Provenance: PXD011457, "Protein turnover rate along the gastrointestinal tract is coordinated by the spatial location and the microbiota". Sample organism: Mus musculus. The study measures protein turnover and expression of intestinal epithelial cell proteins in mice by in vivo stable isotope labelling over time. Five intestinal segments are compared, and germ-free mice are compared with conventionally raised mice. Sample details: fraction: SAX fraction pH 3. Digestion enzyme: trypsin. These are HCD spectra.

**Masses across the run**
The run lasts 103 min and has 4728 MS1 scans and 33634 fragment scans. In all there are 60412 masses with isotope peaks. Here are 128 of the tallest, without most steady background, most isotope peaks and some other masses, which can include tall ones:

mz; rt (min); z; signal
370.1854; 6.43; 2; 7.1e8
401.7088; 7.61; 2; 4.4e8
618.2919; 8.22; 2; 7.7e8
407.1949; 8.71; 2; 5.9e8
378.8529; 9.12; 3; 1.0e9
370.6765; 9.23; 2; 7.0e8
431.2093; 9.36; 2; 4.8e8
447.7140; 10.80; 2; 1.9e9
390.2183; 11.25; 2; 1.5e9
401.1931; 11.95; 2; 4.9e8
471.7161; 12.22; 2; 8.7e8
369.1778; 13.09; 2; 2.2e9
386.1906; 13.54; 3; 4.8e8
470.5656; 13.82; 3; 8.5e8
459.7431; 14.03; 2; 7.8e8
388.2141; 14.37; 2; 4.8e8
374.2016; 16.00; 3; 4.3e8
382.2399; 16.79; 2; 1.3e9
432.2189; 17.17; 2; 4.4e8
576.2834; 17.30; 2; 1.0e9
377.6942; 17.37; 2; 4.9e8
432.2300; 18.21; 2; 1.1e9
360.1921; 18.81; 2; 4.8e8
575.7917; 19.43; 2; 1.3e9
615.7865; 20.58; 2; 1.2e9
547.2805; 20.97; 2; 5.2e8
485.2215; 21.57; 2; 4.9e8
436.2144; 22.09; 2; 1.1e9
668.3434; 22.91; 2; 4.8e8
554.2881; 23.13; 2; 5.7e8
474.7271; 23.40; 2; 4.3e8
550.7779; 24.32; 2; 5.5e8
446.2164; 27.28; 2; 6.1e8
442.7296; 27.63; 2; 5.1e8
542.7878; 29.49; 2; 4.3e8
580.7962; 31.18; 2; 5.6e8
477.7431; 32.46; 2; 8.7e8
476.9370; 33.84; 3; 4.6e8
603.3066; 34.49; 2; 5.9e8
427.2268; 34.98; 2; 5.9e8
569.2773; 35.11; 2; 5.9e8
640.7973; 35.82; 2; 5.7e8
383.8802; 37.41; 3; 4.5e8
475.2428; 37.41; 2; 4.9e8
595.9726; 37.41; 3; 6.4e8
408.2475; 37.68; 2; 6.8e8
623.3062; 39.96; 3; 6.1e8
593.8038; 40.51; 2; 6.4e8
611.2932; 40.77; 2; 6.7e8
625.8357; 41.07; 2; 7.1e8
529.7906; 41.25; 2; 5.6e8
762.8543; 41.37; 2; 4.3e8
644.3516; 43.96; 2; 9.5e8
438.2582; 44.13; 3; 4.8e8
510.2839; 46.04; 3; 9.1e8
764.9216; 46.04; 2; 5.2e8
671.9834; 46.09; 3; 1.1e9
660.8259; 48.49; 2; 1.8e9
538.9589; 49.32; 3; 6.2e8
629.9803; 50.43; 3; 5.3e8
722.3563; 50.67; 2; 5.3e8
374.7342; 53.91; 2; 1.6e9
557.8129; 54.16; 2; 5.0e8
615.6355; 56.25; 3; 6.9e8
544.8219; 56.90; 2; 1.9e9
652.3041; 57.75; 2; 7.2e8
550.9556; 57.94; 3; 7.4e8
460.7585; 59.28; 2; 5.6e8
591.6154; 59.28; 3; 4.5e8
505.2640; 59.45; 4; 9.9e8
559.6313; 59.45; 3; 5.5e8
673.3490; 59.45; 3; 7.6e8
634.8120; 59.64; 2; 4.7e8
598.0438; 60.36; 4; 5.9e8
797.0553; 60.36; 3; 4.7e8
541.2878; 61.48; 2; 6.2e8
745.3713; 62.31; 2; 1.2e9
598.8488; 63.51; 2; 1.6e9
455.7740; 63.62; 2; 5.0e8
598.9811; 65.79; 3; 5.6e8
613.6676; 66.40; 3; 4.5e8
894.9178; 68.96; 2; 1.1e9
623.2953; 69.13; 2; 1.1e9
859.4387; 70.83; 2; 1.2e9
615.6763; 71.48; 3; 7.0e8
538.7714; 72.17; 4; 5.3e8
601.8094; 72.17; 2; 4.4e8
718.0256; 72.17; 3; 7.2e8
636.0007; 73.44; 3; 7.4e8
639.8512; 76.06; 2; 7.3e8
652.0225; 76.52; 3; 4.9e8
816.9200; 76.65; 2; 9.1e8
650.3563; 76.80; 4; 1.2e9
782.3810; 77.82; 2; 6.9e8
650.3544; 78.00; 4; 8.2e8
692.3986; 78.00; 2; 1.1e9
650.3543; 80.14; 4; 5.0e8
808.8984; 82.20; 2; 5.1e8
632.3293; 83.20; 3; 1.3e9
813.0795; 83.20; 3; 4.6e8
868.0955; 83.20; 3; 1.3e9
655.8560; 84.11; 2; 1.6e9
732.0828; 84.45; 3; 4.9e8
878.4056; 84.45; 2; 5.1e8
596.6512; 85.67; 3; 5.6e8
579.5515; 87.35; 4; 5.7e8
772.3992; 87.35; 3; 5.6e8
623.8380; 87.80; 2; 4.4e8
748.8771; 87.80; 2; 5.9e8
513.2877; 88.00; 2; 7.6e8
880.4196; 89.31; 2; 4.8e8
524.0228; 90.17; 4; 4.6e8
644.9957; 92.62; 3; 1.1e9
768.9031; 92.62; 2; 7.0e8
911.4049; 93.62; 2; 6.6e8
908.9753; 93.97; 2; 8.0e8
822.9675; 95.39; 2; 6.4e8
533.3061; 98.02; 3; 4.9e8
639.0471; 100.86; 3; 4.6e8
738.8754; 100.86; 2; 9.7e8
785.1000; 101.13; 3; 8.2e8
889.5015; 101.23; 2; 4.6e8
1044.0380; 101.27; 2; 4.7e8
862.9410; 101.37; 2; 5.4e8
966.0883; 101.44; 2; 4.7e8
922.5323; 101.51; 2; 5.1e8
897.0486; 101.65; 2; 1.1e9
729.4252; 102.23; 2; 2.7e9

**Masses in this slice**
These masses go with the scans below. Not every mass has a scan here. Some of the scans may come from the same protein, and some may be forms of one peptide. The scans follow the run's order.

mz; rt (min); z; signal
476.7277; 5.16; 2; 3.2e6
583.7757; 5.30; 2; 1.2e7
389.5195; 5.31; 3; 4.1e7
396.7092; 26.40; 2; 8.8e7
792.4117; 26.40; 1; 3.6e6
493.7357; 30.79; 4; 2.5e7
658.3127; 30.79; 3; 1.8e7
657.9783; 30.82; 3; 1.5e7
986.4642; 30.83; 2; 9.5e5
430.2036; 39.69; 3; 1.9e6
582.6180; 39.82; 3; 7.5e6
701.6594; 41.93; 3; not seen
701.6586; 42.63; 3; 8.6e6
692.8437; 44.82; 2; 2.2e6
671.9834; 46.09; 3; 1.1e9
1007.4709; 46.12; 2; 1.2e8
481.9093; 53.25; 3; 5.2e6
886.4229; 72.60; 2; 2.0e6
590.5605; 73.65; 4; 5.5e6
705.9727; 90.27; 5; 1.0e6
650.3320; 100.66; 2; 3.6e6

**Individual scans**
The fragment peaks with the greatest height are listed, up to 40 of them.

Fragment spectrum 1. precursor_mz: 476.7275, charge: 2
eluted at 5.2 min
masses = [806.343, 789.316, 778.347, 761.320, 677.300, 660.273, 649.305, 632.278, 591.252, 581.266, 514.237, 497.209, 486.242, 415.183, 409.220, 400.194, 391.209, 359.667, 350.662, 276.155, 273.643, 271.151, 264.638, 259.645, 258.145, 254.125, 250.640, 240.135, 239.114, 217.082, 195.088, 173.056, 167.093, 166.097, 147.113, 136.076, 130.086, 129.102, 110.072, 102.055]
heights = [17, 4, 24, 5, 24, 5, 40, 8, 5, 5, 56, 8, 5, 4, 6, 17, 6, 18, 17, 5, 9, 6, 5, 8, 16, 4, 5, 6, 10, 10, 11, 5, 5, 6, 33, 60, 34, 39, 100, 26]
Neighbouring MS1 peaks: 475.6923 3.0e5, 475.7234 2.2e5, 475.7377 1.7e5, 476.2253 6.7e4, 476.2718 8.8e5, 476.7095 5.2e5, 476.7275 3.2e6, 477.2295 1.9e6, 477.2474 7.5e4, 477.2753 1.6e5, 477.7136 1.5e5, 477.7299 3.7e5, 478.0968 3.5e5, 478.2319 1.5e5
Assigned peaks: y1 at 147.113, y2 at 276.155, b2 at 271.151, b3 at 400.194, b4 at 514.237, b5 at 677.300, b6 at 806.343, y1-H2O at 129.102, y1-NH3 at 130.086, y2-H2O at 258.145, b2-NH3 at 254.125, b4-NH3 at 497.209, b5-NH3 at 660.273, b6-NH3 at 789.316, a4 at 486.242, a5 at 649.305, a6 at 778.347, Imm-E at 102.055, Imm-Y at 136.076
Hits:
* RNENYEK: near certain
Protein: Fatty acid-binding protein, intestinal (Fabp2, P55050)

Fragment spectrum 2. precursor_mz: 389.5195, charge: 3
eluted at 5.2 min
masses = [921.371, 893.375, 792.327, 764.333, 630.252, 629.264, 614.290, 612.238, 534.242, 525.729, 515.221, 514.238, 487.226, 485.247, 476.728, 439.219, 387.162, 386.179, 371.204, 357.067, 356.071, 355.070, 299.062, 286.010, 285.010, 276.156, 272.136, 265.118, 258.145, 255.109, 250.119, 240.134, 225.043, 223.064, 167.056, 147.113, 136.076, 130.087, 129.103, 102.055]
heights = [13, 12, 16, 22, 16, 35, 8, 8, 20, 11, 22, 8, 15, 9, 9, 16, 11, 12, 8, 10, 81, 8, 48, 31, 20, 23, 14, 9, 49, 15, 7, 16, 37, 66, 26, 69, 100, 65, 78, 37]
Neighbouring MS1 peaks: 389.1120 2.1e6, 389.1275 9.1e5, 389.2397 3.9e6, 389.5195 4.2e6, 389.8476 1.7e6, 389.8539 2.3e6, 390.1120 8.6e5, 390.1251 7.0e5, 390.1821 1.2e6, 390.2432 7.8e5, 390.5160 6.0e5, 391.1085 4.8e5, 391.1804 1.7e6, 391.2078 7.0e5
Compared with scan 1, the neutral mass is about 214.10 Da heavier. Shared peaks include that scan's y1 and y2. Shifted by that mass: scan 1's b2 to 485.247 (b4 here), b3 to 614.290 (b5 here).
Assigned peaks: y1 at 147.113, y2 at 276.156, y3 at 439.219, y7^2 at 476.728, y8^2 at 534.242, b3 at 371.204, b4 at 485.247, b5 at 614.290, y1-H2O at 129.103, y1-NH3 at 130.087, y2-H2O at 258.145, y8-NH3^2 at 525.729, int. DRN at 386.179, int. RNEN at 514.238, int. DRNE at 515.221, Imm-E at 102.055, Imm-Y at 136.076
Hits:
* VDRNENYEK: near certain
Protein: Fatty acid-binding protein, intestinal (Fabp2, P55050)

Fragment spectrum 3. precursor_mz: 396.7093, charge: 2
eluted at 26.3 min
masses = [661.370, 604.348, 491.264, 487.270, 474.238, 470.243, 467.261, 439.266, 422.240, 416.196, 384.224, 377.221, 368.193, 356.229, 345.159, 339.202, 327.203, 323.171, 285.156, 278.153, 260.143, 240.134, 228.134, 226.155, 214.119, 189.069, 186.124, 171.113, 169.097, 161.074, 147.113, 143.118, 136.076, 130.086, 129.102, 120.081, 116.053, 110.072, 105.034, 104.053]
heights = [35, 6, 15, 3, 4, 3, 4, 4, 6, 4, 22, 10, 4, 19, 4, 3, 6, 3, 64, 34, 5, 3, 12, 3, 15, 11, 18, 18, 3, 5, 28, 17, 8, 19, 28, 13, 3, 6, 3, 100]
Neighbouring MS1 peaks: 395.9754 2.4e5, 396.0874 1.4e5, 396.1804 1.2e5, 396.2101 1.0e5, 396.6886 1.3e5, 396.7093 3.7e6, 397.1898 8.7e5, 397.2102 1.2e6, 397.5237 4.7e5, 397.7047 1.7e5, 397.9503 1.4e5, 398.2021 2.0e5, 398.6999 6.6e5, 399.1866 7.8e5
Assigned peaks: y1 at 147.113, y2 at 278.153, y3 at 377.221, y4 at 491.264, y5 at 604.348, y6 at 661.370, b2 at 189.069, b4 at 416.196, y1-H2O at 129.102, y1-NH3 at 130.086, y2-H2O at 260.143, y4-NH3 at 474.238, a2 at 161.074, int. GI-CO at 143.118, int. GI at 171.113, int. NV-CO at 186.124, int. NV at 214.119, int. IN at 228.134, int. GIN at 285.156, int. INV at 327.203, int. NVM at 345.159, int. GINV at 384.224, Imm-M at 104.053
Hits:
* MGINVMK: near certain
Protein: Fatty acid-binding protein, intestinal (Fabp2, P55050)

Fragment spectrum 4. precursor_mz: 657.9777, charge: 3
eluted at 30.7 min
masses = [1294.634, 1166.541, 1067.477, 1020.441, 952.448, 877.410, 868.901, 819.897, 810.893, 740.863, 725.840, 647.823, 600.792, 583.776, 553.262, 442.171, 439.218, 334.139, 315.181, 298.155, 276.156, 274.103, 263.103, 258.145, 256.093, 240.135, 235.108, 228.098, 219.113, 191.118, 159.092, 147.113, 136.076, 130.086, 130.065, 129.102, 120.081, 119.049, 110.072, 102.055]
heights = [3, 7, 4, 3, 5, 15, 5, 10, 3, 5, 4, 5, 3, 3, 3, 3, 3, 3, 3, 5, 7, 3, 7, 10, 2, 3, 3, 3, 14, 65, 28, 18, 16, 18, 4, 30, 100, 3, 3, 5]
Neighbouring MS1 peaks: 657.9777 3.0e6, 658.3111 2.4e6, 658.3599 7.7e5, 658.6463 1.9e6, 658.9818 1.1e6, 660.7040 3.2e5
Against scan 2, this peptide measures about 805.37 Da heavier. Recurring here: that scan's y1, y2 and y3.
Assigned peaks: y1 at 147.113, y2 at 276.156, y3 at 439.218, y4 at 553.262, y7 at 952.448, y8 at 1067.477, y9 at 1166.541, y9^2 at 583.776, y10 at 1294.634, y10^2 at 647.823, y11^2 at 740.863, y13^2 at 819.897, y14^2 at 877.410, b2 at 219.113, b3 at 334.139, y1-H2O at 129.102, y1-NH3 at 130.086, y2-H2O at 258.145, y13-H2O^2 at 810.893, y14-NH3^2 at 868.901, a2 at 191.118, int. FD-CO at 235.108, int. DGT-H2O at 256.093, int. FD at 263.103, int. DGT at 274.103, int. WK at 315.181, Imm-E at 102.055, Imm-F at 120.081, Imm-Y at 136.076, Imm-W at 159.092
Hits:
* AFDGTWKVDRNENYEK: near certain
Protein: Fatty acid-binding protein, intestinal (Fabp2, P55050)

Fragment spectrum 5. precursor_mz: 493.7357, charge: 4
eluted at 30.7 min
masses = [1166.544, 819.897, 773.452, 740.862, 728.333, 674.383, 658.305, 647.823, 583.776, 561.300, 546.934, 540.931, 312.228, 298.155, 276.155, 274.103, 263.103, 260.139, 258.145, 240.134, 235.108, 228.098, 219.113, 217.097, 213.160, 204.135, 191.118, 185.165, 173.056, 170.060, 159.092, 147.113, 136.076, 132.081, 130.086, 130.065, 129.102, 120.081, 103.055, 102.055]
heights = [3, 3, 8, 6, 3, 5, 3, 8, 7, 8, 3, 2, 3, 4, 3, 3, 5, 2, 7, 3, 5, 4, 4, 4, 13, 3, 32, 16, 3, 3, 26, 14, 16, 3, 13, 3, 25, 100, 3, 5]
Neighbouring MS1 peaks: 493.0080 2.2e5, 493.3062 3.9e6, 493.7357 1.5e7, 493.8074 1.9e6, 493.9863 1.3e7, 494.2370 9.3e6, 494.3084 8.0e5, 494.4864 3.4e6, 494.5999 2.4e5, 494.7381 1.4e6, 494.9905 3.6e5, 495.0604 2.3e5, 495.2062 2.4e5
The same neutral mass as scan 4, in a different charge state and at about the same time. Recurring here: that scan's b2, y1, y2, y9, y9^2, y10^2, y11^2 and y13^2.
Assigned peaks: y1 at 147.113, y2 at 276.155, y9 at 1166.544, y9^2 at 583.776, y10^2 at 647.823, y11^2 at 740.862, y13^2 at 819.897, y13^3 at 546.934, b2 at 219.113, y1-H2O at 129.102, y1-NH3 at 130.086, y2-H2O at 258.145, a2 at 191.118, int. DG at 173.056, int. FD-CO at 235.108, int. FD at 263.103, int. DGT at 274.103, Imm-E at 102.055, Imm-F at 120.081, Imm-Y at 136.076, Imm-W at 159.092
Hits:
* AFDGTWKVDRNENYEK: very likely
Protein: Fatty acid-binding protein, intestinal (Fabp2, P55050)
Likely interfering peptide: LVVLGSGGVGK, 2+, precursor 493.31. Ions: y2 at 204.135, b2 at 213.160, b3 at 312.228, y7 at 561.300, y8 at 674.383, y9 at 773.452

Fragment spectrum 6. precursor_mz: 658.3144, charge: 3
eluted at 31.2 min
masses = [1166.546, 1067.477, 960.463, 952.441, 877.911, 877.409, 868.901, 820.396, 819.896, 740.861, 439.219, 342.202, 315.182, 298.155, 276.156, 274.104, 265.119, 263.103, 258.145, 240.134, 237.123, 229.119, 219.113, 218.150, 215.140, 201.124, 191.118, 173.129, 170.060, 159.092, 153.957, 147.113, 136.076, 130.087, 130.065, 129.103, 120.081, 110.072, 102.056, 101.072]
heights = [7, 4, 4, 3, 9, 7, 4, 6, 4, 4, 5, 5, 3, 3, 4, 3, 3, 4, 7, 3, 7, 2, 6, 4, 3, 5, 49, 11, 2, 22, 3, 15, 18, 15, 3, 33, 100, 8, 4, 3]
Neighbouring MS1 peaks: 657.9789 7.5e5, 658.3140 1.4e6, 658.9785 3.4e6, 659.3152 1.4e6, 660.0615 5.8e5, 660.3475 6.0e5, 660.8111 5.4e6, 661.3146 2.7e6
Assigned peaks: y1 at 147.113, y2 at 276.156, y3 at 439.219, y7 at 952.441, y8 at 1067.477, y9 at 1166.546, y11^2 at 740.861, y13^2 at 819.896, y14^2 at 877.409, b2 at 219.113, y1-H2O at 129.103, y1-NH3 at 130.087, y2-H2O at 258.145, y14-NH3^2 at 868.901, a2 at 191.118, int. FD at 263.103, int. DGT at 274.104, int. WK at 315.182, Imm-E at 102.056, Imm-F at 120.081, Imm-Y at 136.076, Imm-W at 159.092, y13^2 13C at 820.396, y14^2 13C at 877.911
Hits:
* AFDGTWKVDRNENYEK with an M+1 precursor: near certain
Protein: Fatty acid-binding protein, intestinal (Fabp2, P55050)

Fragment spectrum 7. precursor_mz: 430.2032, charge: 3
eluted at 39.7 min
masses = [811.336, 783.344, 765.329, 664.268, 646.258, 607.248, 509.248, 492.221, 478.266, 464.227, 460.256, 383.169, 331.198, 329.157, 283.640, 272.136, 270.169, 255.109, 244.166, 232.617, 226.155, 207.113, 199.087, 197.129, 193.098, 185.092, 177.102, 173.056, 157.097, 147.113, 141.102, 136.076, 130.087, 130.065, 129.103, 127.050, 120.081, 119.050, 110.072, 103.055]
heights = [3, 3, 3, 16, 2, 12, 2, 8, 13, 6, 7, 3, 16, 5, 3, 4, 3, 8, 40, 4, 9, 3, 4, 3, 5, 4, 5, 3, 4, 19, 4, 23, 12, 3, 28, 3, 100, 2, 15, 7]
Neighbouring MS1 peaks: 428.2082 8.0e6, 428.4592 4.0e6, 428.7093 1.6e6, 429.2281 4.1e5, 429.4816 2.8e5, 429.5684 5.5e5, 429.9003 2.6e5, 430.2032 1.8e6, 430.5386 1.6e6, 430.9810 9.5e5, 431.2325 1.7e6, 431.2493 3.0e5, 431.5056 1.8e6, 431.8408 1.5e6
Assigned peaks: y1 at 147.113, y2 at 244.166, y3 at 331.198, y4 at 478.266, b2 at 272.136, b3 at 329.157, b4 at 492.221, b5 at 607.248, b6 at 664.268, b7 at 811.336, y1-H2O at 129.103, y1-NH3 at 130.087, y2-H2O at 226.155, y3-H2O^2 at 157.097, y4-H2O at 460.256, b2-NH3 at 255.109, b6-H2O at 646.258, a4 at 464.227, a7 at 783.344, int. DG at 173.056, int. SP at 185.092, Imm-F at 120.081, Imm-Y at 136.076
Hits:
* DRGYDGFFSPK: near certain
Protein: CCR4-NOT transcription complex subunit 6-like (Cnot6l, Q8VEG6)

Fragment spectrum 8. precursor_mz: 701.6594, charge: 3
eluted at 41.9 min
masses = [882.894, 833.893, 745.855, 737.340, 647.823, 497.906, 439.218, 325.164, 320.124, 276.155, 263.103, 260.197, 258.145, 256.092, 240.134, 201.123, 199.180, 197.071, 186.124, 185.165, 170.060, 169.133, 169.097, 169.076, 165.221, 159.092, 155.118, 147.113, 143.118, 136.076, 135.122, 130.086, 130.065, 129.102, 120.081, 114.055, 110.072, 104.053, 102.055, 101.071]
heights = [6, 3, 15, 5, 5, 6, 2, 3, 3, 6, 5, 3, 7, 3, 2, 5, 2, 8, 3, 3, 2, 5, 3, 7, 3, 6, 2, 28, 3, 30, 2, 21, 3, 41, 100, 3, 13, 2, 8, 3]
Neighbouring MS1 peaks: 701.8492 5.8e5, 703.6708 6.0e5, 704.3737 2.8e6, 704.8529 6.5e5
Compared with scan 5, this peptide measures about 131.04 Da heavier. Recurring here: scan 5's y1, y2 and y10^2.
Assigned peaks: y1 at 147.113, y2 at 276.155, y3 at 439.218, y10^2 at 647.823, y1-H2O at 129.102, y1-NH3 at 130.086, y2-H2O at 258.145, int. FD at 263.103, int. FDG at 320.124, Imm-E at 102.055, Imm-M at 104.053, Imm-F at 120.081, Imm-Y at 136.076, Imm-W at 159.092
Hits:
* MAFDGTWKVDRNENYEK: very likely
Protein: Fatty acid-binding protein, intestinal (Fabp2, P55050)

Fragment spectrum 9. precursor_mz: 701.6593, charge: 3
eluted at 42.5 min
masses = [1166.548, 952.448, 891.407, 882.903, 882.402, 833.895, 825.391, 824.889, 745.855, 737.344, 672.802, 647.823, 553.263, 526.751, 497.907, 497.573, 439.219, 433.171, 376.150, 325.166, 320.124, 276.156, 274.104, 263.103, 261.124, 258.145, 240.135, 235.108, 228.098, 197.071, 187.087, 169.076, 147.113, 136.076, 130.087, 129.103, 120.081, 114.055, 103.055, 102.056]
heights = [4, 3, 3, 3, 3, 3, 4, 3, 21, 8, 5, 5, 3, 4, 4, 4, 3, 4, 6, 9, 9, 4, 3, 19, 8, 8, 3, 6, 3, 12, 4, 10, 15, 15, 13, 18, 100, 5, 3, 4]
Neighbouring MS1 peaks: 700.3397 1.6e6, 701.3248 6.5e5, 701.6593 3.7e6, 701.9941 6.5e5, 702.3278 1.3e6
The same precursor as scan 8. Shared peaks include scan 8's y1, y2, y3 and y10^2.
Assigned peaks: y1 at 147.113, y2 at 276.156, y3 at 439.219, y4 at 553.263, y7 at 952.448, y9 at 1166.548, y10^2 at 647.823, y1-H2O at 129.103, y1-NH3 at 130.087, y2-H2O at 258.145, int. FD-CO at 235.108, int. FD at 263.103, int. DGT at 274.104, int. FDG at 320.124, Imm-E at 102.056, Imm-F at 120.081, Imm-Y at 136.076
Hits:
* MAFDGTWKVDRNENYEK: very likely
Protein: Fatty acid-binding protein, intestinal (Fabp2, P55050)

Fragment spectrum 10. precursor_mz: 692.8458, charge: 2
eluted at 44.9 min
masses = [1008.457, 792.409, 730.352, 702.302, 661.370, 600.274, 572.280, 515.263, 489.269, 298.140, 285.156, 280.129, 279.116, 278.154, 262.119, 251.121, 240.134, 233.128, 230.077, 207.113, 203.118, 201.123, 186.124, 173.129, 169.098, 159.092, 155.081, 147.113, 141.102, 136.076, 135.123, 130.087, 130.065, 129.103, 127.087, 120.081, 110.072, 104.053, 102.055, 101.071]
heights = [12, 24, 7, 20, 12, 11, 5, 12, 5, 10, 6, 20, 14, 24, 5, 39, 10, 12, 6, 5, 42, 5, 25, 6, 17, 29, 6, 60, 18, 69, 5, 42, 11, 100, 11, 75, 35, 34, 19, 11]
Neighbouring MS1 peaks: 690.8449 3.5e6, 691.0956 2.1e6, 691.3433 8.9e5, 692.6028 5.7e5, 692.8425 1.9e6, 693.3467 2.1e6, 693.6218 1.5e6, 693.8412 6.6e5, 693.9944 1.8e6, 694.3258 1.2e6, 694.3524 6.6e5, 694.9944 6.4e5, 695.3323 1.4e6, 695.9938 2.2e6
Against scan 3, the neutral mass is about 592.27 Da heavier. Shared peaks include scan 3's y1, y2 and y6. Moved by the same mass: scan 3's b4 to 1008.457 (b8 here).
Assigned peaks: y1 at 147.113, y2 at 278.154, y6 at 661.370, y7 at 792.409, y8^2 at 489.269, b2 at 279.116, b8 at 1008.457, y1-H2O at 129.103, y1-NH3 at 130.087, a2 at 251.121, int. GIN at 285.156, Imm-E at 102.055, Imm-M at 104.053, Imm-F at 120.081
Hits:
* FMEK(cam)MGINVMK: likely
Protein: Fatty acid-binding protein, intestinal (Fabp2, P55050), if the peptide is right

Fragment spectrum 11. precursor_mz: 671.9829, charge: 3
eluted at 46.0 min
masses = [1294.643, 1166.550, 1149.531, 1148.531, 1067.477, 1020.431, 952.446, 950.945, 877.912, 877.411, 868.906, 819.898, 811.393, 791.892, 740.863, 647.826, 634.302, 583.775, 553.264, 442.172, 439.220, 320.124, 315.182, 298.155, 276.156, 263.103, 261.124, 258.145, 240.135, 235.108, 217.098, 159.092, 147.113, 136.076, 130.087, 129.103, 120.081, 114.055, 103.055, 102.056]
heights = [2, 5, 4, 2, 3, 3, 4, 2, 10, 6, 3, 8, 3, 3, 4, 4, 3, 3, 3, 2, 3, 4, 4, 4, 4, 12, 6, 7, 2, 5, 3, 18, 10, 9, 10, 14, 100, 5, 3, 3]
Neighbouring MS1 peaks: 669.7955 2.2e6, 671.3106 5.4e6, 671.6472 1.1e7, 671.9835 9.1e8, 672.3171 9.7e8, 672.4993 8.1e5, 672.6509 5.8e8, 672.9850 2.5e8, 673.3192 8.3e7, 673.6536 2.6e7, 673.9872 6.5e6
Against scan 5, the neutral mass is about 42.01 Da heavier. Recurring here: scan 5's y1, y2, y9, y9^2, y10^2, y11^2 and y13^2. Shifted by that mass: scan 5's b2 to 261.124.
Assigned peaks: y1 at 147.113, y2 at 276.156, y3 at 439.220, y4 at 553.264, y7 at 952.446, y8 at 1067.477, y9 at 1166.550, y9^2 at 583.775, y10 at 1294.643, y10^2 at 647.826, y11^2 at 740.863, y13^2 at 819.898, y14^2 at 877.411, y15^2 at 950.945, y15^3 at 634.302, b1 at 114.055, b2 at 261.124, y1-H2O at 129.103, y1-NH3 at 130.087, y2-H2O at 258.145, y9-H2O at 1148.531, y9-NH3 at 1149.531, y13-NH3^2 at 811.393, y14-NH3^2 at 868.906, int. FD-CO at 235.108, int. FD at 263.103, int. WK at 315.182, int. FDG at 320.124, Imm-E at 102.056, Imm-F at 120.081, Imm-Y at 136.076, Imm-W at 159.092, y14^2 13C at 877.912
Hits:
* (ac)-AFDGTWKVDRNENYEK: near certain
Protein: Fatty acid-binding protein, intestinal (Fabp2, P55050)

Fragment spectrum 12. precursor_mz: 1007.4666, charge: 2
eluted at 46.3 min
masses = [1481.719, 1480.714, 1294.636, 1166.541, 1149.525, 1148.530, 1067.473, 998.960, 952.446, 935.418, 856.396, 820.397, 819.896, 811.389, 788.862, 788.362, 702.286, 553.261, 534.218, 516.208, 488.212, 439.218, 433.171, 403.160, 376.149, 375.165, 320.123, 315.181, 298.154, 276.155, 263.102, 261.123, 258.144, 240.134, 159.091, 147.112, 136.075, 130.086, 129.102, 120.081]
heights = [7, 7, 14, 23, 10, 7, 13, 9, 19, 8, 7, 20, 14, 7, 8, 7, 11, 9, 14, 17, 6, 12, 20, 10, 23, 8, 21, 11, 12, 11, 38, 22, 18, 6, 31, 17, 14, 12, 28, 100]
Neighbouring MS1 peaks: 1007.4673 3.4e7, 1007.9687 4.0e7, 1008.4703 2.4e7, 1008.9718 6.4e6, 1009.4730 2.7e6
Same neutral mass as scan 11, at another charge and at about the same time. Shared peaks include that scan's y2, y3, y4, y7, y8, y9, y10 and y13^2.
Assigned peaks: y1 at 147.112, y2 at 276.155, y3 at 439.218, y4 at 553.261, y7 at 952.446, y8 at 1067.473, y9 at 1166.541, y10 at 1294.636, y11 at 1480.714, y13^2 at 819.896, b2 at 261.123, b3 at 376.149, b4 at 433.171, b5 at 534.218, b13^2 at 788.362, y1-H2O at 129.102, y1-NH3 at 130.086, y2-H2O at 258.144, y7-NH3 at 935.418, y9-H2O at 1148.530, y9-NH3 at 1149.525, y13-NH3^2 at 811.389, b5-H2O at 516.208, b6-H2O at 702.286, p-NH3^2 at 998.960, int. FD at 263.102, int. WK at 315.181, int. FDG at 320.123, Imm-F at 120.081, Imm-Y at 136.075, Imm-W at 159.091, b13^2 13C at 788.862, y13^2 13C at 820.397, y11 13C at 1481.719
Hits:
* (ac)-AFDGTWKVDRNENYEK: near certain
Protein: Fatty acid-binding protein, intestinal (Fabp2, P55050)

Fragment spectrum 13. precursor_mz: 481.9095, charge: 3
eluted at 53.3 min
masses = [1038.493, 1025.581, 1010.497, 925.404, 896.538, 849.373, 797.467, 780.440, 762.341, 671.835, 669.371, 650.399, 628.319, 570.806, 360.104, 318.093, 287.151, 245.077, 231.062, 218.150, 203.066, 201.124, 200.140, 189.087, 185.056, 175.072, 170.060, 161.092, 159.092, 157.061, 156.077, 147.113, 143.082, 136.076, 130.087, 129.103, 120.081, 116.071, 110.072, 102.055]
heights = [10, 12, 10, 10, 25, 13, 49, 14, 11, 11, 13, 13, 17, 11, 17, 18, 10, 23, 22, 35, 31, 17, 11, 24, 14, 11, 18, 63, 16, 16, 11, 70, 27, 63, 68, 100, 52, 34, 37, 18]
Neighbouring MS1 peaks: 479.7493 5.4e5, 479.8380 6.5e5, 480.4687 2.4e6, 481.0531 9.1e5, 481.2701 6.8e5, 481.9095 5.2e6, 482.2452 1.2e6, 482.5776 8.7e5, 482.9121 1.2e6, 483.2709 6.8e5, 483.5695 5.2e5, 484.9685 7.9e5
Assigned peaks: y1 at 147.113, y2 at 218.150, y5 at 650.399, y6 at 797.467, y7 at 896.538, y8 at 1025.581, y9^2 at 570.806, y10^2 at 628.319, y11^2 at 671.835, b2 at 189.087, y1-H2O at 129.103, y1-NH3 at 130.087, y2-H2O at 200.140, y2-NH3 at 201.124, y6-NH3 at 780.440, a2 at 161.092, int. SD-CO at 175.072, int. SD-H2O at 185.056, int. SD at 203.066, int. DD at 231.062, int. DE at 245.077, int. SDD at 318.093, int. DDE at 360.104, Imm-E at 102.055, Imm-F at 120.081, Imm-Y at 136.076
Hits:
* TSDDEVFRYLAK: near certain
Protein: Carboxypeptidase D (Cpd, O89001)

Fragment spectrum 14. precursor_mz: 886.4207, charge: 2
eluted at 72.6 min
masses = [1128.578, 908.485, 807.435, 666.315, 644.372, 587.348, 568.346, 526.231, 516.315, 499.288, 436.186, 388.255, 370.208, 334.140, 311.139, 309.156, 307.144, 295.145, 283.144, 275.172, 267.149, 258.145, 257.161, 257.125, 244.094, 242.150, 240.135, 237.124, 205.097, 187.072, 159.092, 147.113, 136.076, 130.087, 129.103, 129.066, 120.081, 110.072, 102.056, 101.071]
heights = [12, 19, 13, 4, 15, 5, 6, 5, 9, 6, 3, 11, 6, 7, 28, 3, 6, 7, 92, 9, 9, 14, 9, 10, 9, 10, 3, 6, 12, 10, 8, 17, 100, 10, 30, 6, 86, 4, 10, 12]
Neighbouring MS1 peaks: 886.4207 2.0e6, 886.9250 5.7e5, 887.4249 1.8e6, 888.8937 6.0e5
Assigned peaks: y1 at 147.113, y2 at 275.172, y3 at 388.255, y4 at 516.315, y5 at 587.348, y6 at 644.372, y7 at 807.435, y8 at 908.485, y10 at 1128.578, b2 at 311.139, y1-H2O at 129.103, y1-NH3 at 130.087, y2-H2O at 257.161, y2-NH3 at 258.145, y4-NH3 at 499.288, a2 at 283.144, int. GA at 129.066, int. GE at 187.072, int. FG at 205.097, int. QL at 242.150, int. GEG at 244.094, int. GAQ at 257.125, int. FF-CO at 267.149, int. FF at 295.145, int. FGE at 334.140, int. QLQ at 370.208, Imm-Q at 101.071, Imm-E at 102.056, Imm-F at 120.081, Imm-Y at 136.076
Hits:
* YFFGEGYTYGAQLQK: near certain
Protein: RNA demethylase ALKBH5 (Alkbh5, Q3TSG4)

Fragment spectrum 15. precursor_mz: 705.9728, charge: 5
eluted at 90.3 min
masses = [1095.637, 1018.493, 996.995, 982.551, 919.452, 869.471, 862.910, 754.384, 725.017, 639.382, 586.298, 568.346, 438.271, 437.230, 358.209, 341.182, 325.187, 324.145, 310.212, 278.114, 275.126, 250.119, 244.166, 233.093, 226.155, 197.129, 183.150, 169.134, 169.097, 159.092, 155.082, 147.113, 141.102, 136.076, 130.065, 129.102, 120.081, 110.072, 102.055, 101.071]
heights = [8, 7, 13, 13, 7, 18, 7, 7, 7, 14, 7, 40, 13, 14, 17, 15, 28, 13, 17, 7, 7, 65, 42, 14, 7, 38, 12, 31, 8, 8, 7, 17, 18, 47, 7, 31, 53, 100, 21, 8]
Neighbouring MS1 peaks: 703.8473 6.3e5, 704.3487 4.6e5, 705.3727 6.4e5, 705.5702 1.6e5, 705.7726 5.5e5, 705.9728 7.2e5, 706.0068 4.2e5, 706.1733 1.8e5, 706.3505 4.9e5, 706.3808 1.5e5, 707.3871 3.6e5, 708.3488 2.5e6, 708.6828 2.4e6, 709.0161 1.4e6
Assigned peaks: none made
Hits: no reliable match

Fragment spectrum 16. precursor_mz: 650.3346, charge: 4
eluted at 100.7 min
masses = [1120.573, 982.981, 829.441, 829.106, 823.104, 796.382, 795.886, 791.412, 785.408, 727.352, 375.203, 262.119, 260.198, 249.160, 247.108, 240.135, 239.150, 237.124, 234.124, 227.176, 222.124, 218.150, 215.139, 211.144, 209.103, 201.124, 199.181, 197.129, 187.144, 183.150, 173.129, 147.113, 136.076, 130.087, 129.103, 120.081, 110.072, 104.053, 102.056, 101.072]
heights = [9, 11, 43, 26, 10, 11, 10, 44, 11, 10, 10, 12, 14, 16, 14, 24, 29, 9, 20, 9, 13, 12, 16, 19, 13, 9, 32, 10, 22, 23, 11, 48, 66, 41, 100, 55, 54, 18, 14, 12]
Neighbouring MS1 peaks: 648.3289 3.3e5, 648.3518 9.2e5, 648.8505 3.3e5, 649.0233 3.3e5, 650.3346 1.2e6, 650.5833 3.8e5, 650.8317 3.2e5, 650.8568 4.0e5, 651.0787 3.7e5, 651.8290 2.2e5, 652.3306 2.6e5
Assigned peaks: none made
Hits: unidentified

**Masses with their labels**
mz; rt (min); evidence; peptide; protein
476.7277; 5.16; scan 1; RNENYEK; Fabp2
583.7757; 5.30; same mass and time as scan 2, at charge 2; VDRNENYEK; Fabp2
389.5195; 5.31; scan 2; VDRNENYEK; Fabp2
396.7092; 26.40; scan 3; MGINVMK; Fabp2
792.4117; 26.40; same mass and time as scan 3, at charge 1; MGINVMK; Fabp2
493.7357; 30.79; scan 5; AFDGTWKVDRNENYEK; Fabp2
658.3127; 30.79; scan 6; AFDGTWKVDRNENYEK with an M+1 precursor; Fabp2
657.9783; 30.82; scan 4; AFDGTWKVDRNENYEK; Fabp2
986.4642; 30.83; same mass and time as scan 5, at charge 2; AFDGTWKVDRNENYEK; Fabp2
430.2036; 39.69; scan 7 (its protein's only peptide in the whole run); DRGYDGFFSPK; Cnot6l (rests on one peptide)
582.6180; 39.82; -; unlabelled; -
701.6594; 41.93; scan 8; MAFDGTWKVDRNENYEK; Fabp2
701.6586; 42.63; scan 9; MAFDGTWKVDRNENYEK; Fabp2
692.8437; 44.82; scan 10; FMEK(cam)MGINVMK (uncertain); Fabp2, if the peptide is right
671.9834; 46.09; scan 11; (ac)-AFDGTWKVDRNENYEK; Fabp2
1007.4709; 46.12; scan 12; (ac)-AFDGTWKVDRNENYEK; Fabp2
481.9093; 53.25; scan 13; TSDDEVFRYLAK; Cpd
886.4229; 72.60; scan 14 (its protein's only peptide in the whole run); YFFGEGYTYGAQLQK; Alkbh5 (rests on one peptide)
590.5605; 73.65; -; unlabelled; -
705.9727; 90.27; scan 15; unlabelled; -
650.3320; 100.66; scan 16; unlabelled; -

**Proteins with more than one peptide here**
- Scans 1, 2, 3, 4, 5, 6, 8, 9, 11 and 12: 5 peptides of Fatty acid-binding protein, intestinal (Fabp2, P55050). These scans cover residues 1-17 and 22-28 of its 132 residues. Scan 10 may belong here too.